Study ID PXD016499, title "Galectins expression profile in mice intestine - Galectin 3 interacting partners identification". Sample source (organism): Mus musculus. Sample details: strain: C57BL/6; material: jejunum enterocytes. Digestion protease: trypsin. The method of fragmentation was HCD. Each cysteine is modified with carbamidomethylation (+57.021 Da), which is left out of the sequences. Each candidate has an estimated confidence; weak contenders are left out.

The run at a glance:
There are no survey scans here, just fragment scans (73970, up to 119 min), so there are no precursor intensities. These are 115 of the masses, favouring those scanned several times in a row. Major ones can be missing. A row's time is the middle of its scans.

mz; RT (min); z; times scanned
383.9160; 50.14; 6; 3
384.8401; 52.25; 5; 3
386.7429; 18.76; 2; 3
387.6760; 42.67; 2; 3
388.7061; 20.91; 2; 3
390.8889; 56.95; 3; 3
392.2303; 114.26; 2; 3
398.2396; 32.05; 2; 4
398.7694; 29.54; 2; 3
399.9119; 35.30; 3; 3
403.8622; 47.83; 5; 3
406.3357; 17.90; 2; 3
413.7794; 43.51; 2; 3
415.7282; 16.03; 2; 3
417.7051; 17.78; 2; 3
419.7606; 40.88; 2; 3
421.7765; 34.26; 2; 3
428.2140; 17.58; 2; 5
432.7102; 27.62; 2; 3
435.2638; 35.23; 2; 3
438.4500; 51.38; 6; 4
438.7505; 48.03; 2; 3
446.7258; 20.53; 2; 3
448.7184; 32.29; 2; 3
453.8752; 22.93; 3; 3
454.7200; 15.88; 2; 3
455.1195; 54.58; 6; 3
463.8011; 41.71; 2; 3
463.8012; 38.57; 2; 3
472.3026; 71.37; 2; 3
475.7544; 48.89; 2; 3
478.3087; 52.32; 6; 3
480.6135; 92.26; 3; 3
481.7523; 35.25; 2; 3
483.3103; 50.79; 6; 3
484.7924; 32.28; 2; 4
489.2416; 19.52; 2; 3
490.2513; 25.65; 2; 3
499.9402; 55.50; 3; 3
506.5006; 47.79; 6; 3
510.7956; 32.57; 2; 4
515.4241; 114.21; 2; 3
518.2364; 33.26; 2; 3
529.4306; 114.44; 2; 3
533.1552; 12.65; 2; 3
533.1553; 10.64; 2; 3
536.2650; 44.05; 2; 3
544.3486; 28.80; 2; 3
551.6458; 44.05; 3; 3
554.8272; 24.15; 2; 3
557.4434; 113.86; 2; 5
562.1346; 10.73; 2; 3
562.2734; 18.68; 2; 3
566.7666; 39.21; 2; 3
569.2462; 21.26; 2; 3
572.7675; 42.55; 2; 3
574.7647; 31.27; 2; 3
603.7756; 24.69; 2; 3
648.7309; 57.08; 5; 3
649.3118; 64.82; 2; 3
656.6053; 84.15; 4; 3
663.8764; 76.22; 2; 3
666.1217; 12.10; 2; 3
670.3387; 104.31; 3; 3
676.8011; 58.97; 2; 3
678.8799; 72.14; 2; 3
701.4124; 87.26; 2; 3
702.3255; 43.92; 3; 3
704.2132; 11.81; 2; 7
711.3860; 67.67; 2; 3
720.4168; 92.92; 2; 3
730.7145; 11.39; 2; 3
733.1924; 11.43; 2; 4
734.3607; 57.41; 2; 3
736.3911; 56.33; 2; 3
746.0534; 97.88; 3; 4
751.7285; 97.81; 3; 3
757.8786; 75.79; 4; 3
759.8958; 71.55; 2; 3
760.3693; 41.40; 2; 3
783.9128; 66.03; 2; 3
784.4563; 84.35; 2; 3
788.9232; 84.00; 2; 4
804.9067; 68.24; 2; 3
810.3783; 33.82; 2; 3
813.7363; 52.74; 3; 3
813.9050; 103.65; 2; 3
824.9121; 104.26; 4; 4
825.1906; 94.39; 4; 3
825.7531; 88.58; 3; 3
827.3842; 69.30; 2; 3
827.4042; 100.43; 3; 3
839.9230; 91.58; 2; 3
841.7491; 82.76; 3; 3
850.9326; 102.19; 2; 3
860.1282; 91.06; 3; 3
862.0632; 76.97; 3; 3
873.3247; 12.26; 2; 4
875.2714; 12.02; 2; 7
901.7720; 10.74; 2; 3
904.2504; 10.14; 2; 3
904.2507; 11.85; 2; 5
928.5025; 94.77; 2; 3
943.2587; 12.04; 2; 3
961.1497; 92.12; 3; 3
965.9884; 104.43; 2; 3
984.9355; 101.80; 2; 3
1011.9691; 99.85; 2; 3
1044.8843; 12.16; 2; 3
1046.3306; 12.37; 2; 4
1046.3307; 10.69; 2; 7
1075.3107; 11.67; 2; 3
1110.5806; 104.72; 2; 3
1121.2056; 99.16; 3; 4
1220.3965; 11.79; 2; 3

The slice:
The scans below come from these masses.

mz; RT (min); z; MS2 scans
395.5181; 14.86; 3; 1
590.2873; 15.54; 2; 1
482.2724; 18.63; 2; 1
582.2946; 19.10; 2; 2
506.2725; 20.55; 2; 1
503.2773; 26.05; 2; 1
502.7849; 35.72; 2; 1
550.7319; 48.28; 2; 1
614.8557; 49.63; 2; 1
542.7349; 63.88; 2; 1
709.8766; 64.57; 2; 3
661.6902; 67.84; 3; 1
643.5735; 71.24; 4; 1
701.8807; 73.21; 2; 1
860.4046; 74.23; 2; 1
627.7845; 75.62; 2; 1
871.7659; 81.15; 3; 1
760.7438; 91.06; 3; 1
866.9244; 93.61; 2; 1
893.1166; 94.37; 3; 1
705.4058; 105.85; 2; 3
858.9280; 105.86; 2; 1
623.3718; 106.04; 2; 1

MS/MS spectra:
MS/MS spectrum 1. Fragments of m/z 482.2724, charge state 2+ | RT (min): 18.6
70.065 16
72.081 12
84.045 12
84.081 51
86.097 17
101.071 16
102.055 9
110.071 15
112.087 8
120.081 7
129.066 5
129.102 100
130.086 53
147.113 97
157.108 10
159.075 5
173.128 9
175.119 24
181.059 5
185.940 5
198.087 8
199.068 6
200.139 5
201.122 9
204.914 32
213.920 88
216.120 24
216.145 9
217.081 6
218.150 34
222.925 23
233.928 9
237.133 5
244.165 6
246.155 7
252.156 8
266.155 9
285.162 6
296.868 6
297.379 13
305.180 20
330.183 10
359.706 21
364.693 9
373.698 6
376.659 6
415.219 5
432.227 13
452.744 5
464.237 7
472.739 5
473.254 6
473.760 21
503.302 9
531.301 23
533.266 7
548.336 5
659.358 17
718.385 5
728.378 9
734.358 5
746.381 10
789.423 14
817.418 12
Shortlist:
  RQFVQSAK (secure)
What each peak is: {"147.113": "y1", "218.150": "y2", "305.180": "y3", "285.162": "b2", "432.227": "b3", "531.301": "b4", "266.155": "b4++", "659.358": "b5", "330.183": "b5++", "746.381": "b6", "373.698": "b6++", "817.418": "b7", "129.102": "y1-H2O", "130.086": "y1-NH3", "200.139": "y2-H2O", "201.122": "y2-NH3", "415.219": "y4-H2O", "789.423": "y7-H2O", "728.378": "b6-H2O", "364.693": "b6-H2O++", "503.302": "a4", "473.760": "parent-NH3++", "72.081": "immonium V", "84.045": "immonium Q-NH3", "84.081": "immonium K-NH3", "101.071": "immonium Q", "112.087": "immonium R-NH3", "120.081": "immonium F"}

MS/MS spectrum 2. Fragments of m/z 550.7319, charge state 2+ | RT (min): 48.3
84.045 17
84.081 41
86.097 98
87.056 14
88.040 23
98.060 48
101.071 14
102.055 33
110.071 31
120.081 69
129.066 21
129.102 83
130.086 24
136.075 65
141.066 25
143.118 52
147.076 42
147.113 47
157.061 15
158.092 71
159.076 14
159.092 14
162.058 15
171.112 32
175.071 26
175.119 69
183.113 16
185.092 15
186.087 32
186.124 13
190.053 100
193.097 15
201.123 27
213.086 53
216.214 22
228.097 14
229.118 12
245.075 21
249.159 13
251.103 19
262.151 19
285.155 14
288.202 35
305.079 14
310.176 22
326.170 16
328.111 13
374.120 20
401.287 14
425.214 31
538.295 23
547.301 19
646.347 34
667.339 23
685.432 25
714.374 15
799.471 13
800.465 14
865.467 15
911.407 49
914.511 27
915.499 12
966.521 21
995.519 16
Shortlist:
  (ac)-M(ox)DEELYSR (secure)
What each peak is: {"175.119": "y1", "262.151": "y2", "425.214": "y3", "538.295": "y4", "667.339": "y5", "911.407": "y7", "190.053": "b1", "305.079": "b2", "158.092": "y1-NH3", "162.058": "a1", "374.120": "int. DEE", "84.045": "immonium E-H2O", "86.097": "immonium L/I", "88.040": "immonium D", "102.055": "immonium E", "136.075": "immonium Y"}

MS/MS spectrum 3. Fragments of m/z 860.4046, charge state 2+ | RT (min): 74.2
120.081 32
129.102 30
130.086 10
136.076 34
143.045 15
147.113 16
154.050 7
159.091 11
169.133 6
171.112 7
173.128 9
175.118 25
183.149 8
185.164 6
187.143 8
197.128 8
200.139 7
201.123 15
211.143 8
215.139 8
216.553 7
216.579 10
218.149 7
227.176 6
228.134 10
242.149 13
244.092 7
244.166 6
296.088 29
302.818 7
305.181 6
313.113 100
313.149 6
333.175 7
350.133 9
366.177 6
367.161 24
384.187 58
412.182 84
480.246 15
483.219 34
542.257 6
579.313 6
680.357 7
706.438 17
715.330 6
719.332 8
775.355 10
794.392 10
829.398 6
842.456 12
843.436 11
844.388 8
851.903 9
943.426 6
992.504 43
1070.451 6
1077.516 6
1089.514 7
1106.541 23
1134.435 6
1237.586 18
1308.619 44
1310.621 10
Shortlist: no peptide assigned

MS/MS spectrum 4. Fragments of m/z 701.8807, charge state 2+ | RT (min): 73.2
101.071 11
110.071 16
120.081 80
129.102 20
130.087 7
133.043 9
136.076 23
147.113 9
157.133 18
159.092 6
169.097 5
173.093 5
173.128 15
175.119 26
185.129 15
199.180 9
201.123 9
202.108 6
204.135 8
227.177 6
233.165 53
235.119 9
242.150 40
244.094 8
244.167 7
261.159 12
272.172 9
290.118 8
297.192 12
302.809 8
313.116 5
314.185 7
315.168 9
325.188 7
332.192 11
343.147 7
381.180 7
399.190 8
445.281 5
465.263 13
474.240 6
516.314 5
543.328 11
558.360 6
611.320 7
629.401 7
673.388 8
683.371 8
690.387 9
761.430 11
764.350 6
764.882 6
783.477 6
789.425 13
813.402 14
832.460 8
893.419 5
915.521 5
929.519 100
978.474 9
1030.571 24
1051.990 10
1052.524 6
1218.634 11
Shortlist:
  ALGMTPAAFSALPR (secure)
What each peak is: {"175.119": "y1", "272.172": "y2", "543.328": "y5", "690.387": "y6", "761.430": "y7", "832.460": "y8", "929.519": "y9", "465.263": "y9++", "1030.571": "y10", "1218.634": "y12", "185.129": "b2", "242.150": "b3", "474.240": "b5", "157.133": "a2", "169.097": "int. PA", "290.118": "int. GMT", "120.081": "immonium F"}
Looks chimeric with: FIQDSIFGLCPHMTEDNKDLIQGK (4+, m/z 702.34): y1 147.113, y2 204.135, b2 261.159, y3 332.192, y5 558.360, y6 673.388, y8 915.521

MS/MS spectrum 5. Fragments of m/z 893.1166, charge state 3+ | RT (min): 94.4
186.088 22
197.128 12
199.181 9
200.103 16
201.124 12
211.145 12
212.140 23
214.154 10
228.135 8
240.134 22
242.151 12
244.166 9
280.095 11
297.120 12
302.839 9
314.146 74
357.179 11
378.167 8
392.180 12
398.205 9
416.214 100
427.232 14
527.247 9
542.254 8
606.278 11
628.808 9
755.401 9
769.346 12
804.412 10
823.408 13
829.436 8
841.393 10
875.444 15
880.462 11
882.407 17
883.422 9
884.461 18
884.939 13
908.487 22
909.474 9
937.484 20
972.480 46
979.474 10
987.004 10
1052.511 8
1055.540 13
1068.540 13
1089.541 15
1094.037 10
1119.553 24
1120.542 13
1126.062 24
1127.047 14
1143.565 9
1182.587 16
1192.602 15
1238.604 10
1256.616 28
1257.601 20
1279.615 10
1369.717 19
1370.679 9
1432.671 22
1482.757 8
Shortlist:
  NAQLDYVDLYIIHFPM(ox)ALQPGDK (secure)
What each peak is: {"416.214": "y4", "875.444": "y8", "972.480": "y9", "1119.553": "y10", "1256.616": "y11", "628.808": "y11++", "1369.717": "y12", "1482.757": "y13", "823.408": "y14++", "937.484": "y16++", "987.004": "y17++", "1068.540": "y18++", "1126.062": "y19++", "1182.587": "y20++", "186.088": "b2", "314.146": "b3", "427.232": "b4", "542.254": "b5", "398.205": "y4-H2O", "527.247": "y5-NH3", "908.487": "y9-CH4SO", "1238.604": "y11-H2O", "297.120": "b3-NH3", "1257.601": "b22-NH3++", "200.103": "int. AQ", "214.154": "int. QL-CO", "242.151": "int. QL", "357.179": "int. QLD", "378.167": "int. DYV", "392.180": "int. LDY"}

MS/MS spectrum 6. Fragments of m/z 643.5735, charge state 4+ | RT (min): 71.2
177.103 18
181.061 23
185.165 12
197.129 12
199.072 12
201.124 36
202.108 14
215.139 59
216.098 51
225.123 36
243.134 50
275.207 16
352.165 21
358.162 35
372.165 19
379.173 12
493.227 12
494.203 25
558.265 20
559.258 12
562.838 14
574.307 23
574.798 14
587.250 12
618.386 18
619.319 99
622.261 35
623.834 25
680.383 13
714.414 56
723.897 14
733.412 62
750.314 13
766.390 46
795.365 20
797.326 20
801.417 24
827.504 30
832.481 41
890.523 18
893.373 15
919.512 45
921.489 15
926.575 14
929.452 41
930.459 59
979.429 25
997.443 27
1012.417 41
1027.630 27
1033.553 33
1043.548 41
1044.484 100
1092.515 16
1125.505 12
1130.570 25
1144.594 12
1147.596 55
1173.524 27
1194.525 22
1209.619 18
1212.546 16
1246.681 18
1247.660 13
Shortlist:
  SQYAHYFDLSLVNNSVDETLKK (secure)
What each peak is: {"275.207": "y2", "618.386": "y5", "733.412": "y6", "832.481": "y7", "919.512": "y8", "1033.553": "y9", "1147.596": "y10", "574.307": "y10++", "1246.681": "y11", "623.834": "y11++", "680.383": "y12++", "723.897": "y13++", "216.098": "b2", "587.250": "b5", "750.314": "b6", "1012.417": "b8", "1125.505": "b9", "1212.546": "b10", "1092.515": "b19++", "1130.570": "y10-NH3", "199.072": "b2-NH3", "1194.525": "b10-H2O", "372.165": "int. YAH"}

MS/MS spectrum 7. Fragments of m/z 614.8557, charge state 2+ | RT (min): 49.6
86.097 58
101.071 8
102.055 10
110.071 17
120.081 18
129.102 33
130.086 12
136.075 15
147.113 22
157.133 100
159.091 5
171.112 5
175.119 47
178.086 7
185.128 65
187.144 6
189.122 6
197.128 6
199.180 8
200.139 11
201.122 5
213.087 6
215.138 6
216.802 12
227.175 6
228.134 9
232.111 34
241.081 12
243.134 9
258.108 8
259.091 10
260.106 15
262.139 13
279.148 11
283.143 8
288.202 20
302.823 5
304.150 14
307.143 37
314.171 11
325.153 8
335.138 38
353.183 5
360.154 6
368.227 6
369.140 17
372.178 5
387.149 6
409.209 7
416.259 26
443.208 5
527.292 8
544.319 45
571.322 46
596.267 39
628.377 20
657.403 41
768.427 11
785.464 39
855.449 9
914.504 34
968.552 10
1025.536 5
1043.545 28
Shortlist:
  KDTVQIQAGLR (probable)
What each peak is: {"175.119": "y1", "288.202": "y2", "416.259": "y4", "544.319": "y5", "657.403": "y6", "785.464": "y7", "527.292": "y5-NH3", "968.552": "y9-NH3", "86.097": "immonium L/I", "101.071": "immonium Q"}

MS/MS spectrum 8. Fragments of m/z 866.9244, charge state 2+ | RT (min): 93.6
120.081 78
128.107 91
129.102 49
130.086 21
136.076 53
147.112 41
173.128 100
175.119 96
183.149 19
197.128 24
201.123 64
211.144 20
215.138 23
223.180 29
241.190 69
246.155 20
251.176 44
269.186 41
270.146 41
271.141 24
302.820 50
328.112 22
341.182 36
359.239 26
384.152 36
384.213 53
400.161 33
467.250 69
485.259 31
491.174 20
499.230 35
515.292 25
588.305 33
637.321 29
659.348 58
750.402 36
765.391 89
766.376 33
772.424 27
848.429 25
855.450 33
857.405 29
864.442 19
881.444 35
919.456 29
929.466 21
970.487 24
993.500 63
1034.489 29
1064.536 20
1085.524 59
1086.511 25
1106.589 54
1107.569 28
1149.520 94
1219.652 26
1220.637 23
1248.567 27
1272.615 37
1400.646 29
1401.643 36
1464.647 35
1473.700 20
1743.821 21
Shortlist:
  (ac)-LLDTVDDM(ox)LANDIAR (favoured)
What each peak is: {"175.119": "y1", "246.155": "y2", "359.239": "y3", "588.305": "y5", "659.348": "y6", "772.424": "y7", "919.456": "y8", "1034.489": "y9", "1149.520": "y10", "1248.567": "y11", "1464.647": "y13", "269.186": "b2", "384.213": "b3", "485.259": "b4", "970.487": "y9-CH4SO", "1085.524": "y10-CH4SO", "251.176": "b2-H2O", "467.250": "b4-H2O", "128.107": "a1", "241.190": "a2"}

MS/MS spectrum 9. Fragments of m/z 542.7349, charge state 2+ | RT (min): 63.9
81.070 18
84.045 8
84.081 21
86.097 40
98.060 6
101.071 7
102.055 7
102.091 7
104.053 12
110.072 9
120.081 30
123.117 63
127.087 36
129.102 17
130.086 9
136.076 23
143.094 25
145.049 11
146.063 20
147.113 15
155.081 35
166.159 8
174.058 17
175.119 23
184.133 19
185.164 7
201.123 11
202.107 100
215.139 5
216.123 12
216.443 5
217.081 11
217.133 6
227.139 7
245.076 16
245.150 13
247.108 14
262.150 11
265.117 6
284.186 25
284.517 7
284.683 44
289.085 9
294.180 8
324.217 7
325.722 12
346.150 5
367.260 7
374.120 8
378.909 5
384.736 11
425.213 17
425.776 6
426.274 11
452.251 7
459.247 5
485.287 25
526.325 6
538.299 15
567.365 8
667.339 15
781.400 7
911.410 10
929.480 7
Relative to scan 2, this peptide measures about 15.99 Da lighter. Shared peaks include scan 2's y1, y2, y3, y4, y5 and y7. Moved by the same mass: scan 2's b1 to 174.058, b2 to 289.085.
Shortlist:
  (ac)-MDEELYSR (secure)
What each peak is: {"175.119": "y1", "262.150": "y2", "425.213": "y3", "538.299": "y4", "667.339": "y5", "911.410": "y7", "174.058": "b1", "289.085": "b2", "146.063": "a1", "374.120": "int. DEE", "84.045": "immonium E-H2O", "86.097": "immonium L/I", "102.055": "immonium E", "104.053": "immonium M", "136.076": "immonium Y"}

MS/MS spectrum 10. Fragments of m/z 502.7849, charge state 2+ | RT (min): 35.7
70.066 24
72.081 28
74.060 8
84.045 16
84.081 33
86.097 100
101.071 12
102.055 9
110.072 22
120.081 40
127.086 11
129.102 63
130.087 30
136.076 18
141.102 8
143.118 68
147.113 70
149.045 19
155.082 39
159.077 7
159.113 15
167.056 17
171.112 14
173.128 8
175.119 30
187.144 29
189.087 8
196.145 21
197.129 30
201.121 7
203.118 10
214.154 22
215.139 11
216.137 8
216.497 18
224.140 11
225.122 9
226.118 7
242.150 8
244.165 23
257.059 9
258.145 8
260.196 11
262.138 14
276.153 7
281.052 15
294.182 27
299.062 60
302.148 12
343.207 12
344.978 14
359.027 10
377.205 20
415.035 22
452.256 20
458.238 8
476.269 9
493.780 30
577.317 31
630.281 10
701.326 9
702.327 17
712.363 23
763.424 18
Shortlist:
  QLSVTVTEK (secure)
What each peak is: {"147.113": "y1", "276.153": "y2", "377.205": "y3", "476.269": "y4", "577.317": "y5", "763.424": "y7", "242.150": "b2", "129.102": "y1-H2O", "130.087": "y1-NH3", "258.145": "y2-H2O", "224.140": "b2-H2O", "225.122": "b2-NH3", "101.071": "a1", "214.154": "a2", "493.780": "parent-H2O++", "72.081": "immonium V", "74.060": "immonium T", "84.045": "immonium E-H2O", "84.081": "immonium K-NH3", "86.097": "immonium L/I", "102.055": "immonium E"}

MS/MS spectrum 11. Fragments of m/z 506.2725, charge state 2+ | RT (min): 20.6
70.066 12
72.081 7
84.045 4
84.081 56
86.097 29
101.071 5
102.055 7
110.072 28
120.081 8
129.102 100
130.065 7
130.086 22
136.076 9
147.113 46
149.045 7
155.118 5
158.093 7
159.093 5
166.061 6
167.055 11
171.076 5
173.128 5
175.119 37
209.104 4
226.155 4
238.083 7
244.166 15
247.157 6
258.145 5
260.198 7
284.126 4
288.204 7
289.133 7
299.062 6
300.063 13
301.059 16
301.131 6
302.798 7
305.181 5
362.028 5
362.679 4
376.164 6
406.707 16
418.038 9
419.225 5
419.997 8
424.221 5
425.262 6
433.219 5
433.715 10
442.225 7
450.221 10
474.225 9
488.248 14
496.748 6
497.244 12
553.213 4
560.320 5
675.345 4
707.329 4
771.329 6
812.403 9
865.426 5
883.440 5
Shortlist:
  KAHDNWLK (secure)
What each peak is: {"147.113": "y1", "260.198": "y2", "560.320": "y4", "675.345": "y5", "812.403": "y6", "406.707": "y6++", "883.440": "y7", "442.225": "y7++", "865.426": "b7", "433.219": "b7++", "129.102": "y1-H2O", "130.086": "y1-NH3", "433.715": "y7-NH3++", "553.213": "int. HDNW", "84.081": "immonium K-NH3", "86.097": "immonium L/I", "110.072": "immonium H", "159.093": "immonium W"}

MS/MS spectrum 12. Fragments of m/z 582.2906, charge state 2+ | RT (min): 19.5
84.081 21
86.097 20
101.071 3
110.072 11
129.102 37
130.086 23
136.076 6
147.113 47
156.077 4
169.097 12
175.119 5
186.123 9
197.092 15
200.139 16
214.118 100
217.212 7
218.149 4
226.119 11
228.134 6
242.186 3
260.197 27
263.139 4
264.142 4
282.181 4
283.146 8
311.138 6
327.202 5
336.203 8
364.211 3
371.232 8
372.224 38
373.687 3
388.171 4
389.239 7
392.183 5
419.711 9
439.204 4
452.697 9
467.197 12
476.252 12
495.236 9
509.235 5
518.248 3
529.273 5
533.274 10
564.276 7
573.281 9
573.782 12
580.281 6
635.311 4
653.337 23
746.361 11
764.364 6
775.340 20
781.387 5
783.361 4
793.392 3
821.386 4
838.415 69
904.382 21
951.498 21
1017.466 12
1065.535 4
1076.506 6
Shortlist:
  KERDMDELK (secure)
What each peak is: {"147.113": "y1", "260.197": "y2", "389.239": "y3", "635.311": "y5", "518.248": "y8++", "529.273": "b4", "775.340": "b6", "388.171": "b6++", "904.382": "b7", "452.697": "b7++", "1017.466": "b8", "509.235": "b8++", "129.102": "y1-H2O", "130.086": "y1-NH3", "242.186": "y2-H2O", "371.232": "y3-H2O", "573.281": "parent-H2O++", "573.782": "parent-NH3++", "84.081": "immonium K-NH3", "86.097": "immonium L/I"}
Looks chimeric with: VNIGQGSHPQK (2+, m/z 582.81): b2 214.118, b3 327.202, y3 372.224, y6 653.337, b8 793.392, y8 838.415, y9 951.498

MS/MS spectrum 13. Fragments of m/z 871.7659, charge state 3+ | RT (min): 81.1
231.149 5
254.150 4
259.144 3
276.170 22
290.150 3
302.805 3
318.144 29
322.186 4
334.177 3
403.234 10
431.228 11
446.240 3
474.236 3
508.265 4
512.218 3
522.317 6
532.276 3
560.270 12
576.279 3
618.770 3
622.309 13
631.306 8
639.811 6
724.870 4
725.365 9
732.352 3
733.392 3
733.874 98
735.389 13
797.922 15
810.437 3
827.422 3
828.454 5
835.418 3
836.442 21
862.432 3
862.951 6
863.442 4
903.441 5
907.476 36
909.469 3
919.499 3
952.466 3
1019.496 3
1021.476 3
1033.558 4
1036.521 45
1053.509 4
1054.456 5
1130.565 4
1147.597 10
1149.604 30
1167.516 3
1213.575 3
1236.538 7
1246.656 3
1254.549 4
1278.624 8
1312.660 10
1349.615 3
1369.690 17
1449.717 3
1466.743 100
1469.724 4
Shortlist:
  (ac)-SQYAHYFDLSLVNNSVDETLKK (outside chance)
What each peak is: {"1033.558": "y9", "1147.597": "y10", "1246.656": "y11", "1167.516": "b9", "1254.549": "b10", "1130.565": "y10-NH3", "1236.538": "b10-H2O", "618.770": "b10-H2O++", "1349.615": "b11-H2O", "1054.456": "b18-NH3++"}

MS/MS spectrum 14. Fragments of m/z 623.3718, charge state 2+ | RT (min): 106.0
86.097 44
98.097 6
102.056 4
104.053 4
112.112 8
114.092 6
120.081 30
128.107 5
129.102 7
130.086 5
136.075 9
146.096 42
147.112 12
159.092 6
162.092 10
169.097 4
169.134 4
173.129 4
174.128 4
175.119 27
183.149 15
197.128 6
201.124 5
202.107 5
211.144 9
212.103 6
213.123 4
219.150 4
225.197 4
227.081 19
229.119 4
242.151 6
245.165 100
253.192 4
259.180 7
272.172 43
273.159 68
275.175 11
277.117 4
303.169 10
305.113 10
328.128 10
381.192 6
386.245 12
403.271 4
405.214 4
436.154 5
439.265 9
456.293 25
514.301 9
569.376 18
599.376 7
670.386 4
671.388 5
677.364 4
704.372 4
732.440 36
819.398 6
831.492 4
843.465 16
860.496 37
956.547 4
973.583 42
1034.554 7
Shortlist:
  (+26)-VFLQYLPAIR (favoured)
What each peak is: {"175.119": "y1", "456.293": "y4", "569.376": "y5", "732.440": "y6", "860.496": "y7", "973.583": "y8", "273.159": "b2", "386.245": "b3", "514.301": "b4", "677.364": "b5", "439.265": "y4-NH3", "843.465": "y7-NH3", "956.547": "y8-NH3", "98.097": "a1", "245.165": "a2", "169.097": "int. PA", "183.149": "int. LP-CO", "211.144": "int. LP", "242.151": "int. LQ", "405.214": "int. LQY", "86.097": "immonium L/I", "120.081": "immonium F", "136.075": "immonium Y"}

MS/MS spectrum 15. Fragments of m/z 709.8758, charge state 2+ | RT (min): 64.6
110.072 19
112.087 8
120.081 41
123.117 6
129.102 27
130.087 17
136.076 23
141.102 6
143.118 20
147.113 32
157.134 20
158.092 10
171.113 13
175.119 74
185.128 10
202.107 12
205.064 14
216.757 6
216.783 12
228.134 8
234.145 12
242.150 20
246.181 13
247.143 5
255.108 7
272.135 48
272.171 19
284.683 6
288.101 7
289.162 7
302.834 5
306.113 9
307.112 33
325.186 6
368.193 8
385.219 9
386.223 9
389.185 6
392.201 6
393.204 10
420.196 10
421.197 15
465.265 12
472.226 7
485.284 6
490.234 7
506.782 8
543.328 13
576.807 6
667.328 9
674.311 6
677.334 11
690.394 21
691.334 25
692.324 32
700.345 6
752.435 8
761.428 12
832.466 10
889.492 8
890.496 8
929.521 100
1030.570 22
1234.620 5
Against scan 4, this peptide measures about 15.99 Da heavier. Shared peaks include that scan's y2, y5, y6, y7, y8, y9, y9++ and y10. Moved by the same mass: that scan's b5 to 490.234, y12 to 1234.620.
Shortlist:
  ALGM(ox)TPAAFSALPR (secure)
What each peak is: {"175.119": "y1", "272.171": "y2", "543.328": "y5", "690.394": "y6", "761.428": "y7", "832.466": "y8", "929.521": "y9", "465.265": "y9++", "1030.570": "y10", "1234.620": "y12", "185.128": "b2", "242.150": "b3", "389.185": "b4", "490.234": "b5", "158.092": "y1-NH3", "506.782": "y10-H2O++", "325.186": "b4-CH4SO", "472.226": "b5-H2O", "157.134": "a2", "143.118": "int. LG-CO", "171.113": "int. LG", "205.064": "int. GM(ox)", "288.101": "int. GM(ox)T-H2O", "306.113": "int. GM(ox)T", "112.087": "immonium R-NH3", "120.081": "immonium F"}

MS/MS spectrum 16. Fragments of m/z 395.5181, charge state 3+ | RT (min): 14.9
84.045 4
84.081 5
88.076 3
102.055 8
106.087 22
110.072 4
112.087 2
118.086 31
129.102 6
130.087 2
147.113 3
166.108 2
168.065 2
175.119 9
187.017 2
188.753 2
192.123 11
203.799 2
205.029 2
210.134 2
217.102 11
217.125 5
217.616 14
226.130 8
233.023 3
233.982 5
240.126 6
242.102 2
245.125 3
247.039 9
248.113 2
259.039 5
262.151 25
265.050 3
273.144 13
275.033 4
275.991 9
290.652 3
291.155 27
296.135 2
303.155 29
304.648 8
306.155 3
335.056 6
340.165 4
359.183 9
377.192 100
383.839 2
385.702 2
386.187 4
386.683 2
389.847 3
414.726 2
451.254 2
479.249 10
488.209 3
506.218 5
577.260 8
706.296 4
Shortlist:
  QRGHEAEDSR (secure)
What each peak is: {"175.119": "y1", "262.151": "y2", "506.218": "y4", "577.260": "y5", "706.296": "y6", "479.249": "b4", "240.126": "b4++", "304.648": "b5++", "340.165": "b6++", "245.125": "y2-NH3", "488.209": "y4-H2O", "296.135": "b5-NH3++", "451.254": "a4", "389.847": "parent-NH3+++", "84.045": "immonium E-H2O", "102.055": "immonium E", "110.072": "immonium H", "112.087": "immonium R-NH3"}

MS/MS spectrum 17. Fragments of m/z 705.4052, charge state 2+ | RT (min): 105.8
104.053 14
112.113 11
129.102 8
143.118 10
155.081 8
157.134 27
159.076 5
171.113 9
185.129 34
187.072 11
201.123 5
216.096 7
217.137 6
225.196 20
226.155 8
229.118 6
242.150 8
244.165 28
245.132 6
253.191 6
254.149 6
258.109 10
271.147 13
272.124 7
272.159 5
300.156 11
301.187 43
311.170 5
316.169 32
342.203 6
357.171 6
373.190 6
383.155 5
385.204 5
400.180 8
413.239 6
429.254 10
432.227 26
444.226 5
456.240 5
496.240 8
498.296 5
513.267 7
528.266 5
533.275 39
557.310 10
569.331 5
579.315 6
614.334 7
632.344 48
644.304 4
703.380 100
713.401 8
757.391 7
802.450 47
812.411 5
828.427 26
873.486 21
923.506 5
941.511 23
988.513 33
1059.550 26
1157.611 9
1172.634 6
Shortlist: unknown

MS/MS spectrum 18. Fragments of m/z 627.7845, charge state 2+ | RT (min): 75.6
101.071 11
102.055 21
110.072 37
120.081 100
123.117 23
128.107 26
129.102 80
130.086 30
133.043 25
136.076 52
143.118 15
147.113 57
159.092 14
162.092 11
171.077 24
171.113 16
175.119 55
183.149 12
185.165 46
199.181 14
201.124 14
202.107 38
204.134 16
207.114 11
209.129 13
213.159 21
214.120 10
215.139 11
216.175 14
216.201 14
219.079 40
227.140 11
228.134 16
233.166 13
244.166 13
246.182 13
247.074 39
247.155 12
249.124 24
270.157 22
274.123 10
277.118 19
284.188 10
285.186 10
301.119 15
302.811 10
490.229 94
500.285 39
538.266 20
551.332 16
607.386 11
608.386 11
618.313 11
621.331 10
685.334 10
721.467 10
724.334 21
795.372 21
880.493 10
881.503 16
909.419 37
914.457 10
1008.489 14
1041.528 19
Shortlist:
  DMVNAWFSER (secure)
What each peak is: {"175.119": "y1", "538.266": "y4", "724.334": "y5", "795.372": "y6", "909.419": "y7", "1008.489": "y8", "247.074": "b2", "219.079": "a2", "102.055": "immonium E", "120.081": "immonium F", "159.092": "immonium W"}

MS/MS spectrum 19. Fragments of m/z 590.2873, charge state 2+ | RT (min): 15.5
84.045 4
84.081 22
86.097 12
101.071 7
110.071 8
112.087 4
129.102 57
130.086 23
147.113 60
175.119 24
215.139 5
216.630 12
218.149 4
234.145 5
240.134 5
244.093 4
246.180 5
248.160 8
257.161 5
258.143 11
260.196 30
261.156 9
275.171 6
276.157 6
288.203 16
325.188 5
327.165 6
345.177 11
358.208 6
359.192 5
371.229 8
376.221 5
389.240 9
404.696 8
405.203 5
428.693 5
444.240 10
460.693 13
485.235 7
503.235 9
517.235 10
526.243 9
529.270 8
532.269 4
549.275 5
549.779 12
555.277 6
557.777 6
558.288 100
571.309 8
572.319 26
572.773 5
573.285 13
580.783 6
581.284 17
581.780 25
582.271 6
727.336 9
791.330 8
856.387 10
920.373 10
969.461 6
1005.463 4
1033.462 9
Compared with scan 12, this peptide measures about 15.99 Da heavier. The peaks in common include scan 12's b4, y1, y2 and y3. Moved by the same mass, divided by the ion's charge: scan 12's b6 to 791.330, b7 to 920.373, b7++ to 460.693, b8 to 1033.462, b8++ to 517.235.
Shortlist:
  KERDM(ox)DELK (secure)
What each peak is: {"147.113": "y1", "260.196": "y2", "389.240": "y3", "526.243": "y8++", "258.143": "b2", "529.270": "b4", "791.330": "b6", "920.373": "b7", "460.693": "b7++", "1033.462": "b8", "517.235": "b8++", "129.102": "y1-H2O", "130.086": "y1-NH3", "371.229": "y3-H2O", "240.134": "b2-H2O", "727.336": "b6-CH4SO", "969.461": "b8-CH4SO", "1005.463": "a8", "558.288": "parent-CH4SO++", "581.284": "parent-H2O++", "581.780": "parent-NH3++", "84.045": "immonium E-H2O", "84.081": "immonium K-NH3", "86.097": "immonium L/I", "112.087": "immonium R-NH3"}

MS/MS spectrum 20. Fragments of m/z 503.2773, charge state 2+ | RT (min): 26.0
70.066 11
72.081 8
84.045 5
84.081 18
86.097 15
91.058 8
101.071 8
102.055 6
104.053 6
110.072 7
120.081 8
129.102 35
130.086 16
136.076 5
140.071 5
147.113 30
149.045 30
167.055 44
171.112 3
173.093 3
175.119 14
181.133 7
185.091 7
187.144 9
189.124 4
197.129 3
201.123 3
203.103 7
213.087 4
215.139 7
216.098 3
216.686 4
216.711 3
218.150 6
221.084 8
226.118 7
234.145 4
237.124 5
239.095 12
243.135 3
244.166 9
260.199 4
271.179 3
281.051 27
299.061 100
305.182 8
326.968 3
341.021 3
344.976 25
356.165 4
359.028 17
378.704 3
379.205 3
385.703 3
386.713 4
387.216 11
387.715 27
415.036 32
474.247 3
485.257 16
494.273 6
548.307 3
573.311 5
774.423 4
Shortlist:
  (ac)-RQFVQSAK (outside chance)
What each peak is: {"147.113": "y1", "218.150": "y2", "305.182": "y3", "474.247": "b3", "573.311": "b4", "129.102": "y1-H2O", "130.086": "y1-NH3", "201.123": "y2-NH3", "385.703": "b6-H2O++", "494.273": "parent-H2O++", "72.081": "immonium V", "84.045": "immonium Q-NH3", "84.081": "immonium K-NH3", "101.071": "immonium Q", "120.081": "immonium F"}

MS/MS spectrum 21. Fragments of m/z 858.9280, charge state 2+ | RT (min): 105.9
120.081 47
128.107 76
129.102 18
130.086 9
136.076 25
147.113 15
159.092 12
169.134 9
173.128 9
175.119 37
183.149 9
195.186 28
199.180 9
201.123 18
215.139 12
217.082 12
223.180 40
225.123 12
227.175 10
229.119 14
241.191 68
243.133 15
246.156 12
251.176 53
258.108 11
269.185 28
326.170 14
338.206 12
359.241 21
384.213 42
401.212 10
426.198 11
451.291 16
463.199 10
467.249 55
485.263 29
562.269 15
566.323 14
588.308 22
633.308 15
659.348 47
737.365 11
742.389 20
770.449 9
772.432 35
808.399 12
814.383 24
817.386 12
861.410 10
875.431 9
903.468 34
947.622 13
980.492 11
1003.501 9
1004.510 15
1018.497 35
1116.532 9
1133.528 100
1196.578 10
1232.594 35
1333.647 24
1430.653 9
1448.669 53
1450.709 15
Shortlist:
  (ac)-LLDTVDDMLANDIAR (probable)
What each peak is: {"175.119": "y1", "246.156": "y2", "359.241": "y3", "588.308": "y5", "659.348": "y6", "772.432": "y7", "903.468": "y8", "1018.497": "y9", "1133.528": "y10", "1232.594": "y11", "1333.647": "y12", "1448.669": "y13", "269.185": "b2", "384.213": "b3", "485.263": "b4", "814.383": "b7", "1430.653": "y13-H2O", "251.176": "b2-H2O", "467.249": "b4-H2O", "566.323": "b5-H2O", "128.107": "a1", "241.191": "a2", "173.128": "int. TV-CO", "201.123": "int. TV", "217.082": "int. DT", "229.119": "int. LD"}

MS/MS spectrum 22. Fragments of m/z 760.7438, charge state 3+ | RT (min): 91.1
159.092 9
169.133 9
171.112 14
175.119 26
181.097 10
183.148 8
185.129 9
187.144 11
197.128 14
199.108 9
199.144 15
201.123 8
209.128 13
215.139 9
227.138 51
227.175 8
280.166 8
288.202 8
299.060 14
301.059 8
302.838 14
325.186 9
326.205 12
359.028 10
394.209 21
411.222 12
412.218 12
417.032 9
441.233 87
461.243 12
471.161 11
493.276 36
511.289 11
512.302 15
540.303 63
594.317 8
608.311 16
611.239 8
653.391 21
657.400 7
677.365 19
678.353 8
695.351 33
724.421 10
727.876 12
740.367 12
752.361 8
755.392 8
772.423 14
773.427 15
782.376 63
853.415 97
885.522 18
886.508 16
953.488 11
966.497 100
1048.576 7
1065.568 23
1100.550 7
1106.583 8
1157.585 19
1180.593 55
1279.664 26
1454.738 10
Shortlist:
  (+26)-LGQSVTTIPTVGFNVETVTYK (uncertain)
What each peak is: {"411.222": "y3", "953.488": "y8", "1100.550": "y9", "1157.585": "y10", "1454.738": "y13", "727.876": "y13++", "197.128": "b2", "325.186": "b3", "412.218": "b4", "511.289": "b5", "394.209": "b4-H2O", "493.276": "b5-H2O", "594.317": "b6-H2O", "169.133": "a2"}

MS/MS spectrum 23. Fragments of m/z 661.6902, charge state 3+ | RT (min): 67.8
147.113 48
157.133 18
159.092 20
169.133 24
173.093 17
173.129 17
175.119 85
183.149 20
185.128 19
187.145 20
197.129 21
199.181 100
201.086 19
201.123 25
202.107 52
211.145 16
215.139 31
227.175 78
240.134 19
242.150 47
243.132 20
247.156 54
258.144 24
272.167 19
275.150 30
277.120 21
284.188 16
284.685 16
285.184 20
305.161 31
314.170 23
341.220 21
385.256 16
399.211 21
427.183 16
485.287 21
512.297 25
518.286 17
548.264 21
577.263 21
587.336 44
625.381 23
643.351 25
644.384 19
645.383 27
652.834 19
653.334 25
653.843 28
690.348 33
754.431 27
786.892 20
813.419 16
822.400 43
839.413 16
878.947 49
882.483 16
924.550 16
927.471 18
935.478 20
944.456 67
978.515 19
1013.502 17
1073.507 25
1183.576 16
Shortlist:
  LLLAELEKEPEAEIEEK (secure)
What each peak is: {"147.113": "y1", "518.286": "y4", "944.456": "y8", "1073.507": "y9", "786.892": "y13++", "822.400": "y14++", "878.947": "y15++", "935.478": "y16++", "227.175": "b2", "258.144": "y2-H2O", "1183.576": "y10-H2O", "199.181": "a2", "314.170": "int. LAE", "427.183": "int. EPEA"}

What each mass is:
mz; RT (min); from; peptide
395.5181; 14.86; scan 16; QRGHEAEDSR
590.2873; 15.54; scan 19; KERDM(ox)DELK
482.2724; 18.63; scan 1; RQFVQSAK
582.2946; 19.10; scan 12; KERDMDELK
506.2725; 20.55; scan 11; KAHDNWLK
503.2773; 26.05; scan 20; (ac)-RQFVQSAK (only a guess)
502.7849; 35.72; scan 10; QLSVTVTEK
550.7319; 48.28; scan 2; (ac)-M(ox)DEELYSR
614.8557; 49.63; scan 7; KDTVQIQAGLR
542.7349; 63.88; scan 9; (ac)-MDEELYSR
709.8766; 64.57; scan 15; ALGM(ox)TPAAFSALPR
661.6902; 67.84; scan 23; LLLAELEKEPEAEIEEK
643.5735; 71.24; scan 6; SQYAHYFDLSLVNNSVDETLKK
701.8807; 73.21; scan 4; ALGMTPAAFSALPR
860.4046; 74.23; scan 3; unassigned
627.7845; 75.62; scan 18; DMVNAWFSER
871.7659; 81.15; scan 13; (ac)-SQYAHYFDLSLVNNSVDETLKK (only a guess)
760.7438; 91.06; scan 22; (+26)-LGQSVTTIPTVGFNVETVTYK (only a guess)
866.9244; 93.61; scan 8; (ac)-LLDTVDDM(ox)LANDIAR (uncertain)
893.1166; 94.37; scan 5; NAQLDYVDLYIIHFPM(ox)ALQPGDK
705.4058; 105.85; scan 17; unassigned
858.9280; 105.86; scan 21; (ac)-LLDTVDDMLANDIAR
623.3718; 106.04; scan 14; (+26)-VFLQYLPAIR (uncertain)